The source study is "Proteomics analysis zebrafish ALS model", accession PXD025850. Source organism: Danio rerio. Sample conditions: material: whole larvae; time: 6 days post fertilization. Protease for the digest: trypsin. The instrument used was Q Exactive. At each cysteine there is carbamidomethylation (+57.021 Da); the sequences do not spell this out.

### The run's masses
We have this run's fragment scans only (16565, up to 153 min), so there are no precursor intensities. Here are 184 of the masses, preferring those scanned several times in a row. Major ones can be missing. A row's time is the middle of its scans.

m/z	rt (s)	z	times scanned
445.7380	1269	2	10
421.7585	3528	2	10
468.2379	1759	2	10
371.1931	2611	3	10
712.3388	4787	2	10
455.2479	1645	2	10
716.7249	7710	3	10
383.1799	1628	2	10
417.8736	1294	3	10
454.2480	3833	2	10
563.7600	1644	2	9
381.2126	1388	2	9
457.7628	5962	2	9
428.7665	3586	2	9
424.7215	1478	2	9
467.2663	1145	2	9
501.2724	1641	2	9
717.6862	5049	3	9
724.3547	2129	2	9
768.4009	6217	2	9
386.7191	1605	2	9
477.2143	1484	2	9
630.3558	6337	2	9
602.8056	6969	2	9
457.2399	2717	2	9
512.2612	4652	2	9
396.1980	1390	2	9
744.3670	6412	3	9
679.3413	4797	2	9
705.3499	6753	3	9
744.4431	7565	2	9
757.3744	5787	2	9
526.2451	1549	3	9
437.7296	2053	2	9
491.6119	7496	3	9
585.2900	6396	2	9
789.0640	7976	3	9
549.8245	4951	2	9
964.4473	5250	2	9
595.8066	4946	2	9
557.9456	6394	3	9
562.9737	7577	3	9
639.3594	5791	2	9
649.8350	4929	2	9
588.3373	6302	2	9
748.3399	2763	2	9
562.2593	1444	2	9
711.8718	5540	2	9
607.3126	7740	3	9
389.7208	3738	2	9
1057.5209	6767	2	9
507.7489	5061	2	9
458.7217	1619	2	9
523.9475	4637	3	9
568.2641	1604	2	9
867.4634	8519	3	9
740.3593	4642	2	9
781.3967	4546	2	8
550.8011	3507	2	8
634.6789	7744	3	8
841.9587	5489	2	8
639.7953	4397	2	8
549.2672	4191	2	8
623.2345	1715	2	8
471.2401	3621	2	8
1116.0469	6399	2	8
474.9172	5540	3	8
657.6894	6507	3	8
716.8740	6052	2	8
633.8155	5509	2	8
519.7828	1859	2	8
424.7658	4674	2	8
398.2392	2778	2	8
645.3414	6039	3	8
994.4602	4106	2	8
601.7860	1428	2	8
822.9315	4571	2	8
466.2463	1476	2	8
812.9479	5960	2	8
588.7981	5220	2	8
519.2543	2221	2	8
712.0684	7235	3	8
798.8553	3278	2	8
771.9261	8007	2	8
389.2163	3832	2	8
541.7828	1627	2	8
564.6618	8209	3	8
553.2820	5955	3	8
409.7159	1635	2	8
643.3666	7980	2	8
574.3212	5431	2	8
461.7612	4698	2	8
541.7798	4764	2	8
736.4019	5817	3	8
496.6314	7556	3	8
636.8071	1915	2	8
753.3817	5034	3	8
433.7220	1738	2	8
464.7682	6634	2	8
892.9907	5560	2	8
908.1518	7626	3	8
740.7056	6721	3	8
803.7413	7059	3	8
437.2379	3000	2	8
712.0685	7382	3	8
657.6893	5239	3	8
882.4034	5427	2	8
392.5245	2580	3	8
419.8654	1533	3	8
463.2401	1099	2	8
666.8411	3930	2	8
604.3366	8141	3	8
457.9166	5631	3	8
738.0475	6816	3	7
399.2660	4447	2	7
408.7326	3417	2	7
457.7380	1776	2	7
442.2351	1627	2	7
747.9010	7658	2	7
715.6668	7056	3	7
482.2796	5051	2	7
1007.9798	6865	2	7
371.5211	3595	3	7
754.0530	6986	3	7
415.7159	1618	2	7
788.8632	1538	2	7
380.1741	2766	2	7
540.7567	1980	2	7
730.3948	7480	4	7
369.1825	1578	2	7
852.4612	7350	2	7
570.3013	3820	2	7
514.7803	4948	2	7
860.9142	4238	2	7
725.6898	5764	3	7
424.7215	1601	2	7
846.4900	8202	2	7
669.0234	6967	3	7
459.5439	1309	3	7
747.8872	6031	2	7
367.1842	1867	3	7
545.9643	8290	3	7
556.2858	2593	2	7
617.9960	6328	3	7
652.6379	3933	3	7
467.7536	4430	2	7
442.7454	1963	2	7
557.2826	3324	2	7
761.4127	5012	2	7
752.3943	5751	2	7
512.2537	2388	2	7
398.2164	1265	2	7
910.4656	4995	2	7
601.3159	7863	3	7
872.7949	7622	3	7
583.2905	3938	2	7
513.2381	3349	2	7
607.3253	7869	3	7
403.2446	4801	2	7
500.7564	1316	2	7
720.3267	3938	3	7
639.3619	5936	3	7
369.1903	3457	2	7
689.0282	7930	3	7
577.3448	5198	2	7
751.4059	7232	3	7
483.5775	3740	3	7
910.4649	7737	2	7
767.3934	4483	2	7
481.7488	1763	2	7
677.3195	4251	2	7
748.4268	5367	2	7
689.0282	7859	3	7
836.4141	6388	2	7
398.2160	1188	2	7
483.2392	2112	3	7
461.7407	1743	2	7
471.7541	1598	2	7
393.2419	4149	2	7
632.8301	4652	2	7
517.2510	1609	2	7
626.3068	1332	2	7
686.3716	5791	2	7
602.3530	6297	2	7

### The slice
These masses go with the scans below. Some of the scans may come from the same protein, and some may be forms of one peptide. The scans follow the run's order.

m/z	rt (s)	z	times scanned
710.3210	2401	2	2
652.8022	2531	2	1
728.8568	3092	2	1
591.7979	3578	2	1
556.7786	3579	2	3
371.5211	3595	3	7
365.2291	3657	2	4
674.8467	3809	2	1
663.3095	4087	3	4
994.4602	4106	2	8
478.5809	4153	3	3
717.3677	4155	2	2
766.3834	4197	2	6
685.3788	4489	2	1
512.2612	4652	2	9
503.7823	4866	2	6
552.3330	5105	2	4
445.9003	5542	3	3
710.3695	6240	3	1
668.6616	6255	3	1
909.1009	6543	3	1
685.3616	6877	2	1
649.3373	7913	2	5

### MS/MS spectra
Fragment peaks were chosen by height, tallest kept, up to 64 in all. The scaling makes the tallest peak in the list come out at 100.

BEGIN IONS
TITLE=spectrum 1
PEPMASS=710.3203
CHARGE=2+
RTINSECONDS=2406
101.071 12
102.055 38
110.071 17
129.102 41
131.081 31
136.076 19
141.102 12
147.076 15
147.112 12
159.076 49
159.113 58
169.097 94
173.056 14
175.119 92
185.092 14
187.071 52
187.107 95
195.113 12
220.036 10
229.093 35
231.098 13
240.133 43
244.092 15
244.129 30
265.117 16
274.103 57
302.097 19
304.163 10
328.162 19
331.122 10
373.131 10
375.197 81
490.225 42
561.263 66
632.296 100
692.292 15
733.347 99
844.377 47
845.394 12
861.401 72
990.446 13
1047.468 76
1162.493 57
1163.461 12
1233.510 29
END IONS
Best match: VSADGEQTAADAER
Est. probability: 0.99
Marked peaks: 101.07 Q immonium | 102.06 E immonium | 131.08 internal-SA-28 | 159.08 internal-SA | 159.11 a2 | 169.10 b2-18 | 173.06 internal-DG | 175.12 y1 | 187.07 internal-AD | 187.11 b2 | 240.13 b3-18 | 244.09 internal-ADG | 244.13 internal-TAA | 274.10 internal-SAD | 302.10 internal-DGE | 304.16 y2 | 331.12 internal-SADG | 375.20 y3 | 490.23 y4 | 561.26 y5 | 632.30 y6 | 733.35 y7 | 844.38 y8-17 | 861.40 y8 | 990.45 y9 | 1047.47 y10 | 1162.49 y11

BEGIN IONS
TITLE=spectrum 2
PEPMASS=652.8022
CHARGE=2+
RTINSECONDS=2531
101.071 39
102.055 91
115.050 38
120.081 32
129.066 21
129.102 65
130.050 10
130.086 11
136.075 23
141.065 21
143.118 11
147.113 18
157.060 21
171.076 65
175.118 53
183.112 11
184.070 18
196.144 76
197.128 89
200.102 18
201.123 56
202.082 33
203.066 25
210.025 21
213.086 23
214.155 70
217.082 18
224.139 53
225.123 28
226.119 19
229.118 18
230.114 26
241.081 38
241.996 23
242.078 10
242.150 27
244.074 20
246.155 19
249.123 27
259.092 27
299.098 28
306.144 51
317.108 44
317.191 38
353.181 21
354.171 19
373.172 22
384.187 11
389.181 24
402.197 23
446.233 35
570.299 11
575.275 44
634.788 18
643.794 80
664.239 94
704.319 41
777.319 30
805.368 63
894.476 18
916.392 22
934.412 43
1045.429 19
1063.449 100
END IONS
Best match: QLEETEEEAAR
Est. probability: 0.99
Marked peaks: 101.07 a1 | 102.06 E immonium | 175.12 y1 | 214.16 a2 | 224.14 b2-18 | 225.12 b2-17 | 242.15 b2 | 246.16 y2 | 317.19 y3 | 353.18 b3-18 | 446.23 y4 | 575.28 y5 | 643.79 prec-18(2+) | 704.32 y6 | 805.37 y7 | 916.39 y8-18 | 934.41 y8 | 1045.43 y9-18 | 1063.45 y9

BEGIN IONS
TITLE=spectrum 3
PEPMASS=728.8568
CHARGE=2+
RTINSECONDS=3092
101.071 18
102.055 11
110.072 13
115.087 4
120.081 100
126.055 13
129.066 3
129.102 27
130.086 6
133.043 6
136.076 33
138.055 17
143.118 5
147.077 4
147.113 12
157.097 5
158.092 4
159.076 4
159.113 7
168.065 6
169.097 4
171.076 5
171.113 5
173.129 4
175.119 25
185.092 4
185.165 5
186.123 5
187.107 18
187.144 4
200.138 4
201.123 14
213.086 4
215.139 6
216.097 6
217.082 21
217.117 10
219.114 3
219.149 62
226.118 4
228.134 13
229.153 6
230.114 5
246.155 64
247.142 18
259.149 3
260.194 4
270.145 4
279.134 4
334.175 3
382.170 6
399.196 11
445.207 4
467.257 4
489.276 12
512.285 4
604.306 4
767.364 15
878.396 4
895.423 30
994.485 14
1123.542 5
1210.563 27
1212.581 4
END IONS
Best match: FVSEVQYDKDAR
Est. probability: 0.99
Marked peaks: 101.07 Q immonium | 102.06 E immonium | 120.08 F immonium | 136.08 Y immonium | 158.09 y1-17 | 159.11 internal-VS-28 | 169.10 internal-VS-18 | 175.12 y1 | 187.11 internal-VS | 200.14 internal-VQ-28 | 217.08 internal-SE | 219.15 a2 | 228.13 internal-VQ | 246.16 y2 | 247.14 b2 | 334.18 b3 | 445.21 b4-18 | 489.28 y4 | 604.31 y5 | 767.36 y6 | 878.40 y7-17 | 895.42 y7 | 994.49 y8 | 1123.54 y9 | 1210.56 y10

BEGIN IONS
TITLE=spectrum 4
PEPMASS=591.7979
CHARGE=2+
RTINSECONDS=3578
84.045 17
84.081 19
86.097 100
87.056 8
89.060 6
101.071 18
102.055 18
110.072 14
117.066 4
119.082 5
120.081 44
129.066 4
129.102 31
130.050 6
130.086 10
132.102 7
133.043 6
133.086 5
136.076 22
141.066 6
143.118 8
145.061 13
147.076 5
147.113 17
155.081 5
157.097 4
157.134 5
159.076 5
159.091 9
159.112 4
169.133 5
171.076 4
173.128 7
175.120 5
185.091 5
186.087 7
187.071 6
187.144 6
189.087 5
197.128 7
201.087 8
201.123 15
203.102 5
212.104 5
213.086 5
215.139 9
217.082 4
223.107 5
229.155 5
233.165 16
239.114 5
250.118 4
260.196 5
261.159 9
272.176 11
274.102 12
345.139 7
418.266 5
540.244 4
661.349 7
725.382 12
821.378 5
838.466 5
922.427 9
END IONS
Best match: IFTCGADGTLK
Est. probability: 0.90
Marked peaks: 84.08 K-17 immonium | 86.10 L/I immonium | 120.08 F immonium | 129.10 y1-18 | 130.09 y1-17 | 133.04 C(cam) immonium | 147.11 y1 | 233.17 a2 | 260.20 y2 | 261.16 b2 | 274.10 internal-DGT | 345.14 internal-ADGT | 418.27 y4 | 661.35 y7 | 821.38 y8 | 922.43 y9

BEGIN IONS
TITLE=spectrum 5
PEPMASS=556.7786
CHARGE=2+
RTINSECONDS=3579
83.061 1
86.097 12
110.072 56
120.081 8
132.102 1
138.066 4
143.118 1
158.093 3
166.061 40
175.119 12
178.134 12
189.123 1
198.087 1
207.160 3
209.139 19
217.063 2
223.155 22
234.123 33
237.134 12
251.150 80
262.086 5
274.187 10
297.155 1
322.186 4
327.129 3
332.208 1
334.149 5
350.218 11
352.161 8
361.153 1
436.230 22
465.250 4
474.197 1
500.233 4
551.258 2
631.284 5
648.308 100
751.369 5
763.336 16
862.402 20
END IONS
Best match: LHVDPDNFR
Est. probability: 0.99
Marked peaks: 86.10 L/I immonium | 110.07 H immonium | 120.08 F immonium | 158.09 y1-17 | 175.12 y1 | 209.14 internal-HV-28 | 223.16 a2 | 237.13 internal-HV | 251.15 b2 | 322.19 y2 | 327.13 internal-PDN | 332.21 b3-18 | 350.22 b3 | 352.16 internal-HVD | 436.23 y3 | 474.20 internal-PDNF | 500.23 y8(2+) | 551.26 y4 | 631.28 y5-17 | 648.31 y5 | 763.34 y6 | 862.40 y7

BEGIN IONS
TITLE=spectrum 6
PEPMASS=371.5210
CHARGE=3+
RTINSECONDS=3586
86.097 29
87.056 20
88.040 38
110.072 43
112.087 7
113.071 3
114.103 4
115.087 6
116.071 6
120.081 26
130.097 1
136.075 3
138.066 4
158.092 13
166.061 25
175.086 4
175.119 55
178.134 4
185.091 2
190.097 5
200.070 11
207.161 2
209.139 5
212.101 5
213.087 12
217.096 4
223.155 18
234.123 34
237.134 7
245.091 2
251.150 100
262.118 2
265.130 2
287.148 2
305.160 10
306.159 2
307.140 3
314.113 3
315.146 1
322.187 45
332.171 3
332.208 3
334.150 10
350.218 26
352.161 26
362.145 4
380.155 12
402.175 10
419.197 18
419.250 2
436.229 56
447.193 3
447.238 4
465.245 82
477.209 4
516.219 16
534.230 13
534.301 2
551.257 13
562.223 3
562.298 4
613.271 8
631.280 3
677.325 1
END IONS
Same neutral mass as scan 5, at another charge and at about the same time. Recurring here: scan 5's b2, b3, y1, y2, y3 and y4.
Best match: LHVDPDNFR
Est. probability: 0.99
Marked peaks: 86.10 L/I immonium | 87.06 N immonium | 88.04 D immonium | 110.07 H immonium | 112.09 R-17 immonium | 120.08 F immonium | 158.09 y1-17 | 175.12 y1 | 185.09 internal-DP-28 | 209.14 internal-HV-28 | 213.09 internal-DP | 223.16 a2 | 234.12 internal-NF-28 | 237.13 internal-HV | 251.15 b2 | 262.12 internal-NF | 305.16 y2-17 | 322.19 y2 | 332.21 b3-18 | 350.22 b3 | 352.16 internal-HVD | 436.23 y3 | 447.24 b4-18 | 465.25 b4 | 534.23 y4-17 | 534.30 a5 | 551.26 y4 | 562.30 b5 | 631.28 y5-17 | 677.33 b6

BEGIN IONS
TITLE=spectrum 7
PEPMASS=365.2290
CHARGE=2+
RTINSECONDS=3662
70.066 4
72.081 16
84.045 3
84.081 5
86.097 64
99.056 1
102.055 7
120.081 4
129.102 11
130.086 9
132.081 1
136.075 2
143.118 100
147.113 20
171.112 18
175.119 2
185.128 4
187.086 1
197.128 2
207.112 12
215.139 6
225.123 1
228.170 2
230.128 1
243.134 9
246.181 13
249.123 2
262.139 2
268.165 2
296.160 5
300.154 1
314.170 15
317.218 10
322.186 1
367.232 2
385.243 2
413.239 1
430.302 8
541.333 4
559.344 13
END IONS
Best match: GLELAVK
Est. probability: 0.80
Marked peaks: 72.08 V immonium | 84.05 E-18 immonium | 84.08 K-17 immonium | 86.10 L/I immonium | 102.06 E immonium | 129.10 y1-18 | 130.09 y1-17 | 143.12 a2 | 147.11 y1 | 171.11 b2 | 185.13 internal-LA | 215.14 internal-LE-28 | 225.12 internal-LE-18 | 228.17 y2-18 | 243.13 internal-LE | 246.18 y2 | 296.16 internal-ELA-18 | 300.15 b3 | 314.17 internal-ELA | 317.22 y3 | 385.24 a4 | 413.24 b4 | 430.30 y4 | 541.33 y5-18 | 559.34 y5

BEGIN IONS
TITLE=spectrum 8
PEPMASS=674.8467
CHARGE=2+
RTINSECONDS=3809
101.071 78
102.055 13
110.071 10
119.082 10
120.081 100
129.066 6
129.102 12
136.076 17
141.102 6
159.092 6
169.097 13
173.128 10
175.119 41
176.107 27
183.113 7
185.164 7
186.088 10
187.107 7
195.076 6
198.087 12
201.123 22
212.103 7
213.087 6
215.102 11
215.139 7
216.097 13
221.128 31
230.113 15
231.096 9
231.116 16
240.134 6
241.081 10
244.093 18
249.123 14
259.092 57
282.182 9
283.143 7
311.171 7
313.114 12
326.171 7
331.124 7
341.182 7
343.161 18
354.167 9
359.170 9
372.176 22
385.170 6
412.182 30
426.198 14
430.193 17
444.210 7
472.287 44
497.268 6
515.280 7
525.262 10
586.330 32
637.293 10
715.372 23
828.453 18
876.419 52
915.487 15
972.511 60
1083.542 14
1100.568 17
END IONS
Best match: FTQGSLENPSIR
Est. probability: 0.99
Marked peaks: 101.07 Q immonium | 102.06 E immonium | 120.08 F immonium | 175.12 y1 | 221.13 a2 | 249.12 b2 | 359.17 b3-18 | 444.21 internal-SLEN | 472.29 y4 | 586.33 y5 | 715.37 y6 | 828.45 y7 | 915.49 y8 | 972.51 y9 | 1083.54 y10-17 | 1100.57 y10

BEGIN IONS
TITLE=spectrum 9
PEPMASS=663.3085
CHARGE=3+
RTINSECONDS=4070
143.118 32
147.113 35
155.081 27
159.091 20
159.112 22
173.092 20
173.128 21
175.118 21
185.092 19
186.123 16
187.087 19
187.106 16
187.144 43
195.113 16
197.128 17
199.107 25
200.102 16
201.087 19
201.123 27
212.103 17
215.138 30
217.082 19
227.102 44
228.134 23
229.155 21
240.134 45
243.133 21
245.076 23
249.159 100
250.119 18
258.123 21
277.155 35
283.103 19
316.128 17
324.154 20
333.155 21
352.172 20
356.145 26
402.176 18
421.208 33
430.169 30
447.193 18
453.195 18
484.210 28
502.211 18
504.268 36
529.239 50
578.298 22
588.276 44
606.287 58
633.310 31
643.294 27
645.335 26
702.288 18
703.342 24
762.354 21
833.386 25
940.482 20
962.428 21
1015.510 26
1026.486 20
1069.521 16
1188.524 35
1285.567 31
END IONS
Best match: LYGSAGGPPPEEAEEKDEL
Est. probability: 0.99
Marked peaks: 212.10 internal-GGP | 243.13 y2-18 | 249.16 a2 | 277.16 b2 | 324.15 internal-PPE | 356.15 internal-PEE | 421.21 b4 | 453.20 internal-PPEE | 502.21 internal-EEKD | 504.27 y4 | 588.28 b7-18 | 606.29 b7 | 633.31 y5 | 643.29 y11(2+) | 703.34 b8 | 762.35 y6 | 833.39 y7 | 962.43 y8 | 1026.49 b11 | 1188.52 y10 | 1285.57 y11

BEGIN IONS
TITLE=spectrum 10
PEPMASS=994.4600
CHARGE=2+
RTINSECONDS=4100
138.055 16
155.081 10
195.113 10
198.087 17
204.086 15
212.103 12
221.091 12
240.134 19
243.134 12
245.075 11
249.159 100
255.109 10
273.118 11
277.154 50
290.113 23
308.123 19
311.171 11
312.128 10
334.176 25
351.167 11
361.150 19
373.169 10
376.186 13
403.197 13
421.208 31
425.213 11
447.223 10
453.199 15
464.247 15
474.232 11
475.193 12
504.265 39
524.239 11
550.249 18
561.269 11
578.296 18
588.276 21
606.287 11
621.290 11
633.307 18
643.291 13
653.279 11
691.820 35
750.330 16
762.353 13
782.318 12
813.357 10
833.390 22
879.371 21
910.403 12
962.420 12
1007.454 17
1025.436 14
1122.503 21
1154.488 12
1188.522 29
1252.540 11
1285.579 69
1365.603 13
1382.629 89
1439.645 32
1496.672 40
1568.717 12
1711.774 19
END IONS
The same neutral mass as scan 9, in a different charge state and at about the same time. The peaks in common include that scan's y4, y5, y6, y7, y8, y10, y11 and y11(2+).
Best match: LYGSAGGPPPEEAEEKDEL
Est. probability: 0.99
Marked peaks: 155.08 internal-GP | 195.11 internal-PP | 212.10 internal-GGP | 221.09 internal-YG | 243.13 y2-18 | 245.08 internal-DE | 249.16 a2 | 273.12 internal-GSAG | 277.15 b2 | 290.11 internal-YGS-18 | 308.12 internal-YGS | 334.18 b3 | 373.17 internal-EKD | 403.20 b4-18 | 421.21 b4 | 453.20 internal-PPEE | 474.23 b5-18 | 504.27 y4 | 550.25 internal-PPPEE | 578.30 a7 | 588.28 b7-18 | 606.29 b7 | 621.29 internal-PPPEEA | 633.31 y5 | 643.29 y11(2+) | 653.28 internal-PPEEAE | 691.82 y12(2+) | 762.35 y6 | 833.39 y7 | 962.42 y8 | 1188.52 y10 | 1285.58 y11 | 1365.60 y12-17 | 1382.63 y12 | 1439.65 y13 | 1496.67 y14 | 1711.77 y17

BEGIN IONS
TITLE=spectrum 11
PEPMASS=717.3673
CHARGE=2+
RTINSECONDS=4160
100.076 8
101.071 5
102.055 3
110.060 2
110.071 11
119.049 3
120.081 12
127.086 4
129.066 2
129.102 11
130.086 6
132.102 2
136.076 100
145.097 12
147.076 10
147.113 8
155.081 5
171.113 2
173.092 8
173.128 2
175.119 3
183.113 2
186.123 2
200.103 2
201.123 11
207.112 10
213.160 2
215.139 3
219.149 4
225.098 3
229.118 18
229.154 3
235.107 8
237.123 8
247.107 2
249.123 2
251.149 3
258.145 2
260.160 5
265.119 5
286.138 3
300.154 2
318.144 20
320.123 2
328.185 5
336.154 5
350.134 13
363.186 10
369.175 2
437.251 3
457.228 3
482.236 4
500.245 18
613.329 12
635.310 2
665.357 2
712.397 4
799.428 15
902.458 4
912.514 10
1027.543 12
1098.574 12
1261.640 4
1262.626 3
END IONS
Best match: ATYADLSVLHSEK
Est. probability: 0.99
Marked peaks: 102.06 E immonium | 110.07 H immonium | 129.10 y1-18 | 130.09 y1-17 | 136.08 Y immonium | 145.10 a2 | 147.11 y1 | 155.08 b2-18 | 173.09 b2 | 173.13 internal-LS-28 | 183.11 internal-LS-18 | 201.12 internal-LS | 207.11 internal-YA-28 | 213.16 internal-VL | 225.10 internal-HS | 229.12 internal-DL | 235.11 internal-YA | 237.12 internal-TY-28 | 247.11 internal-TY-18 | 251.15 internal-LH | 258.15 y2-18 | 265.12 internal-TY | 300.15 internal-ADL | 318.14 b3-18 | 336.15 b3 | 350.13 internal-YAD | 363.19 y3 | 437.25 internal-SVLH | 482.24 y4-18 | 500.25 y4 | 613.33 y5 | 712.40 y6 | 799.43 y7 | 912.51 y8 | 1027.54 y9 | 1098.57 y10 | 1261.64 y11

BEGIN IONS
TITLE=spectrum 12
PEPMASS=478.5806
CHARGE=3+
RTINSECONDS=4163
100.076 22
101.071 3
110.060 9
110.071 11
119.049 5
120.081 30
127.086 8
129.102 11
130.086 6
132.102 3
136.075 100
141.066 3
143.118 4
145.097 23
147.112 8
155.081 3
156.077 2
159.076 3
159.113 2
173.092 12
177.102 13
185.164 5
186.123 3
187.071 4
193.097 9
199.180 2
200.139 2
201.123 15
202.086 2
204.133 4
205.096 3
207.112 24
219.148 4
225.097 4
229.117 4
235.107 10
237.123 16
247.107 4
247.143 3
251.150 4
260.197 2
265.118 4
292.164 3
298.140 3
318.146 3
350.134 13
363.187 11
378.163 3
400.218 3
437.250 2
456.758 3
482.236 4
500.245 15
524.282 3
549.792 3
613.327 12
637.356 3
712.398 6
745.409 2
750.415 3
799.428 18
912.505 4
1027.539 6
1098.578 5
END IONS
The same neutral mass as scan 11, in a different charge state and at about the same time. The peaks in common include scan 11's y3, y4, y5, y6, y7, y8, y9 and y10.
Best match: ATYADLSVLHSEK
Est. probability: 0.99
Marked peaks: 110.07 H immonium | 129.10 y1-18 | 130.09 y1-17 | 136.08 Y immonium | 145.10 a2 | 147.11 y1 | 155.08 b2-18 | 159.08 internal-AD-28 | 173.09 b2 | 187.07 internal-AD | 201.12 internal-LS | 207.11 internal-YA-28 | 225.10 internal-HS | 229.12 internal-DL | 235.11 internal-YA | 237.12 internal-TY-28 | 247.11 internal-TY-18 | 251.15 internal-LH | 265.12 internal-TY | 318.15 b3-18 | 350.13 internal-YAD | 363.19 y3 | 400.22 y7(2+) | 437.25 internal-SVLH | 456.76 y8(2+) | 482.24 y4-18 | 500.25 y4 | 549.79 y10(2+) | 613.33 y5 | 712.40 y6 | 799.43 y7 | 912.51 y8 | 1027.54 y9 | 1098.58 y10

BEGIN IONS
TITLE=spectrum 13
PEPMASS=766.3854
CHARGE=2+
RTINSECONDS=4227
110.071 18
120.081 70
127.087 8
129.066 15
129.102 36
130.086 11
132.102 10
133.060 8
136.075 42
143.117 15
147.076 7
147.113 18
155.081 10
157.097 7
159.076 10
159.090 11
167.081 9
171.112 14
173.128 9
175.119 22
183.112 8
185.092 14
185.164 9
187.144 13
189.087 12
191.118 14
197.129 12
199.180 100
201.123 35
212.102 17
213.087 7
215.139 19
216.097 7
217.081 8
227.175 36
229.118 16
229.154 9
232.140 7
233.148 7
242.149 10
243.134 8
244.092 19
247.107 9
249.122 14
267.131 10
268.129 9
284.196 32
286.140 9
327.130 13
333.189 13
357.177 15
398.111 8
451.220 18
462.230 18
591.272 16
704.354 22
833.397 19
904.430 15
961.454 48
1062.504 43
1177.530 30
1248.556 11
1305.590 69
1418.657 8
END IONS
Best match: ILGADTGAELEETGR
Est. probability: 0.99
Marked peaks: 129.07 internal-GA | 143.12 internal-LG-28 | 159.08 internal-TG | 171.11 internal-LG | 175.12 y1 | 189.09 internal-DT-28 | 199.18 a2 | 215.14 internal-EL-28 | 217.08 internal-DT | 227.18 b2 | 232.14 y2 | 242.15 internal-LGA | 243.13 internal-EL | 244.09 internal-GAD | 284.20 b3 | 333.19 y3 | 357.18 internal-LGAD | 462.23 y4 | 591.27 y5 | 704.35 y6 | 833.40 y7 | 904.43 y8 | 961.45 y9 | 1062.50 y10 | 1177.53 y11 | 1248.56 y12 | 1305.59 y13

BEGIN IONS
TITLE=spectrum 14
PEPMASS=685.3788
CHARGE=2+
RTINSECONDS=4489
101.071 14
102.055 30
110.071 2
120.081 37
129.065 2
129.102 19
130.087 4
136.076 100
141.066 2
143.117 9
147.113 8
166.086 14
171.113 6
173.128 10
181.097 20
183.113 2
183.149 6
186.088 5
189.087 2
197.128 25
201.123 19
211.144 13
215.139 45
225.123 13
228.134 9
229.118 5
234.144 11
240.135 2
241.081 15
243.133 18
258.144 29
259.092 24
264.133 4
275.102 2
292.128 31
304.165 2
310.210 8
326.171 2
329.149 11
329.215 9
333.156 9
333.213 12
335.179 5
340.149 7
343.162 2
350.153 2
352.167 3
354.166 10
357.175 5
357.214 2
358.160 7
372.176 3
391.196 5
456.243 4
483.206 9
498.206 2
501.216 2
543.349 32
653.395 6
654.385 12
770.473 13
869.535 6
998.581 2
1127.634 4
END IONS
Best match: ELEEVVQPIVSK
Est. probability: 0.90
Marked peaks: 101.07 Q immonium | 102.06 a1 | 129.10 y1-18 | 130.09 y1-17 | 147.11 y1 | 215.14 a2 | 225.12 b2-18 | 234.14 y2 | 243.13 b2 | 310.21 internal-PIV | 333.21 y3 | 340.15 internal-EEV-18 | 354.17 b3-18 | 358.16 internal-EEV | 372.18 b3 | 456.24 internal-EVVQ | 483.21 b4-18 | 501.22 b4 | 543.35 y5 | 653.40 y6-18 | 654.39 y6-17 | 770.47 y7 | 869.54 y8 | 998.58 y9 | 1127.63 y10

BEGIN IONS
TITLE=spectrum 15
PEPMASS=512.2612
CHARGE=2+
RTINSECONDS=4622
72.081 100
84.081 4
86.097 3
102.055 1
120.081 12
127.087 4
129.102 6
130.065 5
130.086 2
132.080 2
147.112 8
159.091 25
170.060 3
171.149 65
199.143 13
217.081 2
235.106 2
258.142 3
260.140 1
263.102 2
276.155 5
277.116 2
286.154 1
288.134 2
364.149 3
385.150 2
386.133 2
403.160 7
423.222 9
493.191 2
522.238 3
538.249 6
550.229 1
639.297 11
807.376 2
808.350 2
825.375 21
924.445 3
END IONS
Best match: VVWTDFEK
Est. probability: 0.99
Marked peaks: 72.08 V immonium | 84.08 K-17 immonium | 102.06 E immonium | 120.08 F immonium | 129.10 y1-18 | 130.09 y1-17 | 147.11 y1 | 159.09 W immonium | 171.15 a2 | 199.14 b2 | 217.08 internal-TD | 235.11 internal-DF-28 | 258.14 y2-18 | 260.14 internal-WT-28 | 263.10 internal-DF | 276.16 y2 | 277.12 internal-FE | 286.15 internal-VW | 288.13 internal-WT | 364.15 internal-TDF | 385.15 internal-WTD-18 | 403.16 internal-WTD | 423.22 y3 | 493.19 internal-TDFE | 538.25 y4 | 550.23 internal-WTDF | 639.30 y5 | 808.35 y6-17 | 825.38 y6 | 924.45 y7

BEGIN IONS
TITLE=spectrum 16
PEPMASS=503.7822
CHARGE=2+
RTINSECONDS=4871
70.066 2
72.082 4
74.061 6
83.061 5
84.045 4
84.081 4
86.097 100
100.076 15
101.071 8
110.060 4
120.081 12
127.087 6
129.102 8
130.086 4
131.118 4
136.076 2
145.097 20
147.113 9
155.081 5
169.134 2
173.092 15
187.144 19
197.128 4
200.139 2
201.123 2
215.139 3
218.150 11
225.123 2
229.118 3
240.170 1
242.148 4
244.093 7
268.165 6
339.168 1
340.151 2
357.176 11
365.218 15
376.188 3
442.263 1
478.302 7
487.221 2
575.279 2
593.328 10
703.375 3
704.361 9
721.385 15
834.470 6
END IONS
Best match: ATIQDIFAK
Est. probability: 0.99
Marked peaks: 74.06 T immonium | 84.05 Q-17 immonium | 84.08 K-17 immonium | 86.10 L/I immonium | 101.07 Q immonium | 120.08 F immonium | 129.10 y1-18 | 130.09 y1-17 | 145.10 a2 | 147.11 y1 | 155.08 b2-18 | 173.09 b2 | 187.14 internal-TI-28 | 197.13 internal-TI-18 | 200.14 y2-18 | 201.12 y2-17 | 215.14 internal-TI | 218.15 y2 | 229.12 internal-DI | 242.15 internal-IQ | 244.09 internal-QD | 268.17 b3-18 | 357.18 internal-IQD | 365.22 y3 | 376.19 internal-DIF | 478.30 y4 | 593.33 y5 | 703.38 y6-18 | 704.36 y6-17 | 721.39 y6 | 834.47 y7

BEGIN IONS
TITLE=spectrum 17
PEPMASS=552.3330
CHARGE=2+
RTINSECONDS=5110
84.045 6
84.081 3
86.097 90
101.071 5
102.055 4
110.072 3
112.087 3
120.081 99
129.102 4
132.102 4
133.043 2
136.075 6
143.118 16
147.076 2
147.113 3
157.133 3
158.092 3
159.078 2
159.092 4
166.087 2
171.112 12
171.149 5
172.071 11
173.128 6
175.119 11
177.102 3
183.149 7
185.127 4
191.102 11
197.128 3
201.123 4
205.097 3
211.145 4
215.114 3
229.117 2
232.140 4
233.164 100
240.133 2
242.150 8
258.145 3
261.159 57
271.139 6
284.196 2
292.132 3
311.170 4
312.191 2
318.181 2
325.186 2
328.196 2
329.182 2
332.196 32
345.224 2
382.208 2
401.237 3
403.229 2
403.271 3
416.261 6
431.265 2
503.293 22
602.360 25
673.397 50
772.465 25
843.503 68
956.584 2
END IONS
Best match: FIAVAVSALGR
Est. probability: 0.99
Marked peaks: 86.10 L/I immonium | 112.09 R-17 immonium | 120.08 F immonium | 143.12 internal-AV-28 | 157.13 internal-IA-28 | 158.09 y1-17 | 159.08 internal-SA | 171.11 internal-AV | 175.12 y1 | 185.13 internal-IA | 215.11 y2-17 | 232.14 y2 | 233.16 a2 | 240.13 internal-AVS-18 | 242.15 internal-AVA | 258.15 internal-AVS | 261.16 b2 | 284.20 internal-IAV | 328.20 y3-17 | 329.18 internal-AVSA | 332.20 b3 | 345.22 y3 | 403.27 a4 | 416.26 y4 | 431.27 b4 | 503.29 y5 | 602.36 y6 | 673.40 y7 | 772.47 y8 | 843.50 y9 | 956.58 y10

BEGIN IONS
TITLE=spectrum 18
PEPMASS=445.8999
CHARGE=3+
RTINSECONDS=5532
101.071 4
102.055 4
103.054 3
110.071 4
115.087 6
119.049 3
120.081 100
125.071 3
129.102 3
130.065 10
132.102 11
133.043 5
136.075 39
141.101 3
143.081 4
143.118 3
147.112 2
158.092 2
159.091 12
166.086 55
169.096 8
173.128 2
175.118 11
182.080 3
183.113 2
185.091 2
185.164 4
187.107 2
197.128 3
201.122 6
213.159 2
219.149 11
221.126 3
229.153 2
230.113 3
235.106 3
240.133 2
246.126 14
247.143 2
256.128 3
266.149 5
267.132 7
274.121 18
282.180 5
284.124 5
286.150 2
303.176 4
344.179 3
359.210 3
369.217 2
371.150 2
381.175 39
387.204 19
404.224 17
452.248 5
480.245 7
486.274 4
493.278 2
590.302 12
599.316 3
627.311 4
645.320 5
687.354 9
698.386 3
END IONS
Best match: CLIVYPWTQR
Est. probability: 0.99
Marked peaks: 101.07 Q immonium | 133.04 a1 | 136.08 Y immonium | 158.09 y1-17 | 159.09 W immonium | 175.12 y1 | 246.13 a2 | 274.12 b2 | 286.15 y2-17 | 303.18 y2 | 344.18 y5(2+) | 359.21 a3 | 387.20 b3 | 404.22 y3 | 486.27 b4 | 590.30 y4 | 687.35 y5

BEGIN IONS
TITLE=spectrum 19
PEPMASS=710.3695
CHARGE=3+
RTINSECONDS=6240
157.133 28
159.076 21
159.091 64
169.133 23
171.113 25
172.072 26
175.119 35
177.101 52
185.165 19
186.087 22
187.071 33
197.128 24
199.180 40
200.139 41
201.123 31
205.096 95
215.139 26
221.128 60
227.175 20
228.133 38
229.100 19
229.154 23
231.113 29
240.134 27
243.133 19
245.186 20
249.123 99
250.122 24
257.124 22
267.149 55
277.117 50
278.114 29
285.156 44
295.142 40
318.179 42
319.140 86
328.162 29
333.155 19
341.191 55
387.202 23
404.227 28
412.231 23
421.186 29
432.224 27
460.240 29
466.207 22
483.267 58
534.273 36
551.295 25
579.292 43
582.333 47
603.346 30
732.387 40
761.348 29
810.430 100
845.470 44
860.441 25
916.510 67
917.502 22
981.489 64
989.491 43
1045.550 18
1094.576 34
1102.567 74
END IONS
Best match: FGNLYNAAAILGNPMVAAHGK
Est. probability: 0.99
Marked peaks: 177.10 a2 | 205.10 b2 | 257.12 internal-NAA | 285.16 internal-GNL | 319.14 b3 | 328.16 internal-NAAA | 341.19 y3 | 404.23 a4 | 412.23 y4 | 432.22 b4 | 483.27 y5 | 582.33 y6 | 810.43 y8 | 981.49 y10 | 1094.58 y11
Likely interfering peptide: FGLGEALESEIVR, charge 2, m/z 710.38; its peaks: 175.12 y1 | 318.18 b3 | 603.35 y5 | 732.39 y6 | 845.47 y7 | 916.51 y8 | 1045.55 y9 | 1102.57 y10

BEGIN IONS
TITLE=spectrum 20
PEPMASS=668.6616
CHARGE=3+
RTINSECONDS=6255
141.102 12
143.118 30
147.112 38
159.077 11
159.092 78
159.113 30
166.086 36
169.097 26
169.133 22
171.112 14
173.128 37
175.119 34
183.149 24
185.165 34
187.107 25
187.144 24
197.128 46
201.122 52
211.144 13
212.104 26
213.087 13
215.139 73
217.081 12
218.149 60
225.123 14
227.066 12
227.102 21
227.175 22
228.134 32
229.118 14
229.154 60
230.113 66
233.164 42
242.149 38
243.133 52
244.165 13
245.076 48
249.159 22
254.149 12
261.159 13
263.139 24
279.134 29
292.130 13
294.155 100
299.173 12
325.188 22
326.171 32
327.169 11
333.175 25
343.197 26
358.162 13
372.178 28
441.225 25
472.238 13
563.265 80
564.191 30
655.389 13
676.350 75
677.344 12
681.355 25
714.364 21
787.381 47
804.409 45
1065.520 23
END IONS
Best match: TQLEELEDELQLTEDAK
Est. probability: 0.99
Marked peaks: 147.11 y1 | 201.12 y2-17 | 212.10 b2-18 | 213.09 b2-17 | 218.15 y2 | 230.11 b2 | 325.19 b3-18 | 326.17 b3-17 | 333.18 y3 | 343.20 b3 | 358.16 internal-LED | 372.18 internal-LEE | 472.24 b4 | 563.27 y5 | 676.35 y6 | 714.36 b6 | 787.38 y7-17 | 804.41 y7

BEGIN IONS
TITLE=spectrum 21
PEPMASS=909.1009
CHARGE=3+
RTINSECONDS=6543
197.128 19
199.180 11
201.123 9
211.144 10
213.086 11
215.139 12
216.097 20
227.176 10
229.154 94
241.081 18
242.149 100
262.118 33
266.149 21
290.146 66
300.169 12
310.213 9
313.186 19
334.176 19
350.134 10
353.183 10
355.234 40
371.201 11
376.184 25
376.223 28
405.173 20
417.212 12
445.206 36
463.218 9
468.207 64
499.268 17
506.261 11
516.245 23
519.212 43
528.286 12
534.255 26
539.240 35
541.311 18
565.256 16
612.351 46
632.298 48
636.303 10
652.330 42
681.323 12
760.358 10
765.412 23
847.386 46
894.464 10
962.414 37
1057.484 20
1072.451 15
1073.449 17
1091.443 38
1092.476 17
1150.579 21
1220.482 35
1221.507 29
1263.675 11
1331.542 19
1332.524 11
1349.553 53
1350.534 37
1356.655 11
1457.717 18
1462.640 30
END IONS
Best match: LQLWAPPASDALIEEEDSQLNDDR
Est. probability: 0.99
Marked peaks: 199.18 internal-LI-28 | 216.10 internal-SQ | 227.18 internal-LI | 242.15 b2 | 266.15 internal-APP | 290.15 y2 | 300.17 internal-LW | 353.18 internal-PPAS | 355.23 b3 | 405.17 y3 | 468.21 internal-PPASD | 499.27 internal-QLWA | 519.21 y4 | 541.31 b4 | 612.35 b5 | 632.30 y5 | 760.36 y6 | 847.39 y7 | 962.41 y8 | 1057.48 y19(2+) | 1073.45 y9-18 | 1091.44 y9 | 1150.58 b11 | 1220.48 y10 | 1263.68 b12 | 1331.54 y11-18 | 1332.52 y11-17 | 1349.55 y11 | 1462.64 y12

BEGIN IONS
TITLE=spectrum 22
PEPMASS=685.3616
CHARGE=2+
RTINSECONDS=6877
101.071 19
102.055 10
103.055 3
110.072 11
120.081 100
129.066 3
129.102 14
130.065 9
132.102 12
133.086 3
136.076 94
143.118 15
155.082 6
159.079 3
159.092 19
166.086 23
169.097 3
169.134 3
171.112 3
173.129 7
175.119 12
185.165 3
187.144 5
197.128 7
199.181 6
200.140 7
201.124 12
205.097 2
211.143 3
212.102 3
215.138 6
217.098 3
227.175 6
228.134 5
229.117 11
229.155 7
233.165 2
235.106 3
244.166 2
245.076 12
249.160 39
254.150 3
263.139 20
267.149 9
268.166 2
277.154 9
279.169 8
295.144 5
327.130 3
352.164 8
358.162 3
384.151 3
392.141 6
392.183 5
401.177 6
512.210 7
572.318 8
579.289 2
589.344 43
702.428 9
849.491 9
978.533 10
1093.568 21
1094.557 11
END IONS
Best match: YLDEFIPGIFR
Est. probability: 0.99
Marked peaks: 102.06 E immonium | 120.08 F immonium | 136.08 Y immonium | 143.12 internal-GI-28 | 155.08 internal-PG | 171.11 internal-GI | 175.12 y1 | 201.12 internal-LD-28 | 211.14 internal-IP | 229.12 internal-LD | 245.08 internal-DE | 249.16 a2 | 268.17 internal-IPG | 277.15 b2 | 358.16 internal-LDE | 392.14 internal-DEF | 392.18 b3 | 572.32 y5-17 | 589.34 y5 | 702.43 y6 | 849.49 y7 | 978.53 y8 | 1093.57 y9

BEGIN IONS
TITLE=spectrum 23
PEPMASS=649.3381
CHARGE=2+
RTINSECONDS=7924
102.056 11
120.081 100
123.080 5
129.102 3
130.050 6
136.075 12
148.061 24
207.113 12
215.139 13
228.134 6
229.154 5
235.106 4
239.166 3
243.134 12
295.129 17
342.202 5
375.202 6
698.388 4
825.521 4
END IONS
Best match: EIVLNFLSSFE
Est. probability: 0.90
Marked peaks: 102.06 a1 | 120.08 F immonium | 130.05 y1-18 | 148.06 y1 | 207.11 internal-SF-28 | 215.14 a2 | 228.13 internal-LN | 235.11 internal-SF | 243.13 b2 | 295.13 y2 | 342.20 b3 | 375.20 internal-LNF | 698.39 b6-18

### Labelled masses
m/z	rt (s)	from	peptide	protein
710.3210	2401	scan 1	VSADGEQTAADAER	lama2
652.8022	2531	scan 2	QLEETEEEAAR	myh9a
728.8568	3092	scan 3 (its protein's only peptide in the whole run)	FVSEVQYDKDAR	epcam (rests on one peptide)
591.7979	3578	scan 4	IFTCGADGTLK	dmxl2
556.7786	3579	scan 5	LHVDPDNFR	hbbe1.3
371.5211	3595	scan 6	LHVDPDNFR	hbbe1.3
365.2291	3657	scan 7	GLELAVK (uncertain)	hbbe1.3, if the peptide is right
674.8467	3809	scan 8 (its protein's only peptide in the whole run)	FTQGSLENPSIR	pvrl2l (rests on one peptide)
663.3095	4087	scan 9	LYGSAGGPPPEEAEEKDEL	hspa5
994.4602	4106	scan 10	LYGSAGGPPPEEAEEKDEL	hspa5
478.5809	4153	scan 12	ATYADLSVLHSEK	hbbe1.3
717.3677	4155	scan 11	ATYADLSVLHSEK	hbbe1.3
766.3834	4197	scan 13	ILGADTGAELEETGR	atp5fa1
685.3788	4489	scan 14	ELEEVVQPIVSK	hspa5
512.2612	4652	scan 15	VVWTDFEK	hbbe1.3
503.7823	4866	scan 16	ATIQDIFAK	hbbe1.3
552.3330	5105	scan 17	FIAVAVSALGR	hbbe1.3
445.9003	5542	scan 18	CLIVYPWTQR	hbbe1.3 (or a close relative)
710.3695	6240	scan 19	FGNLYNAAAILGNPMVAAHGK	hbbe1.3
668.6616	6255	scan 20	TQLEELEDELQLTEDAK	myh9a
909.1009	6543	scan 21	LQLWAPPASDALIEEEDSQLNDDR	dmxl2
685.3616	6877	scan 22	YLDEFIPGIFR	dmxl2
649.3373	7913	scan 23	EIVLNFLSSFE	atp5fa1

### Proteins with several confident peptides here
- Scans 2 and 20: 2 peptides of Myosin-9a isoform X1 (myh9a, A0A8M2BD16). These scans cover residues 1543-1559 and 1882-1892 of its 1961 residues.
- Scans 4, 21 and 22: 3 peptides of DmX-like protein 2 (dmxl2, U5U756). These scans cover residues 132-155, 511-521 and 3021-3031 of its 3050 residues.
- Scans 5, 6, 11, 12, 15, 16, 17, 18 and 19: 7 peptides of Embryonic 1 beta-globin (hbbe1.3, O93548). These scans cover residues 2-18, 32-41, 46-66, 84-105 and 134-144 of its 147 residues. 1 of the peptides could also come from a close relative. Scan 7 may belong here too.
- Scans 9, 10 and 14: 2 peptides of Endoplasmic reticulum chaperone BIP (hspa5, Q7SZD3). These scans cover residues 620-650 of its 650 residues.
- Scans 13 and 23: 2 peptides of ATP synthase subunit alpha (atp5fa1, Q08BA1). These scans cover residues 58-72 and 541-551 of its 551 residues.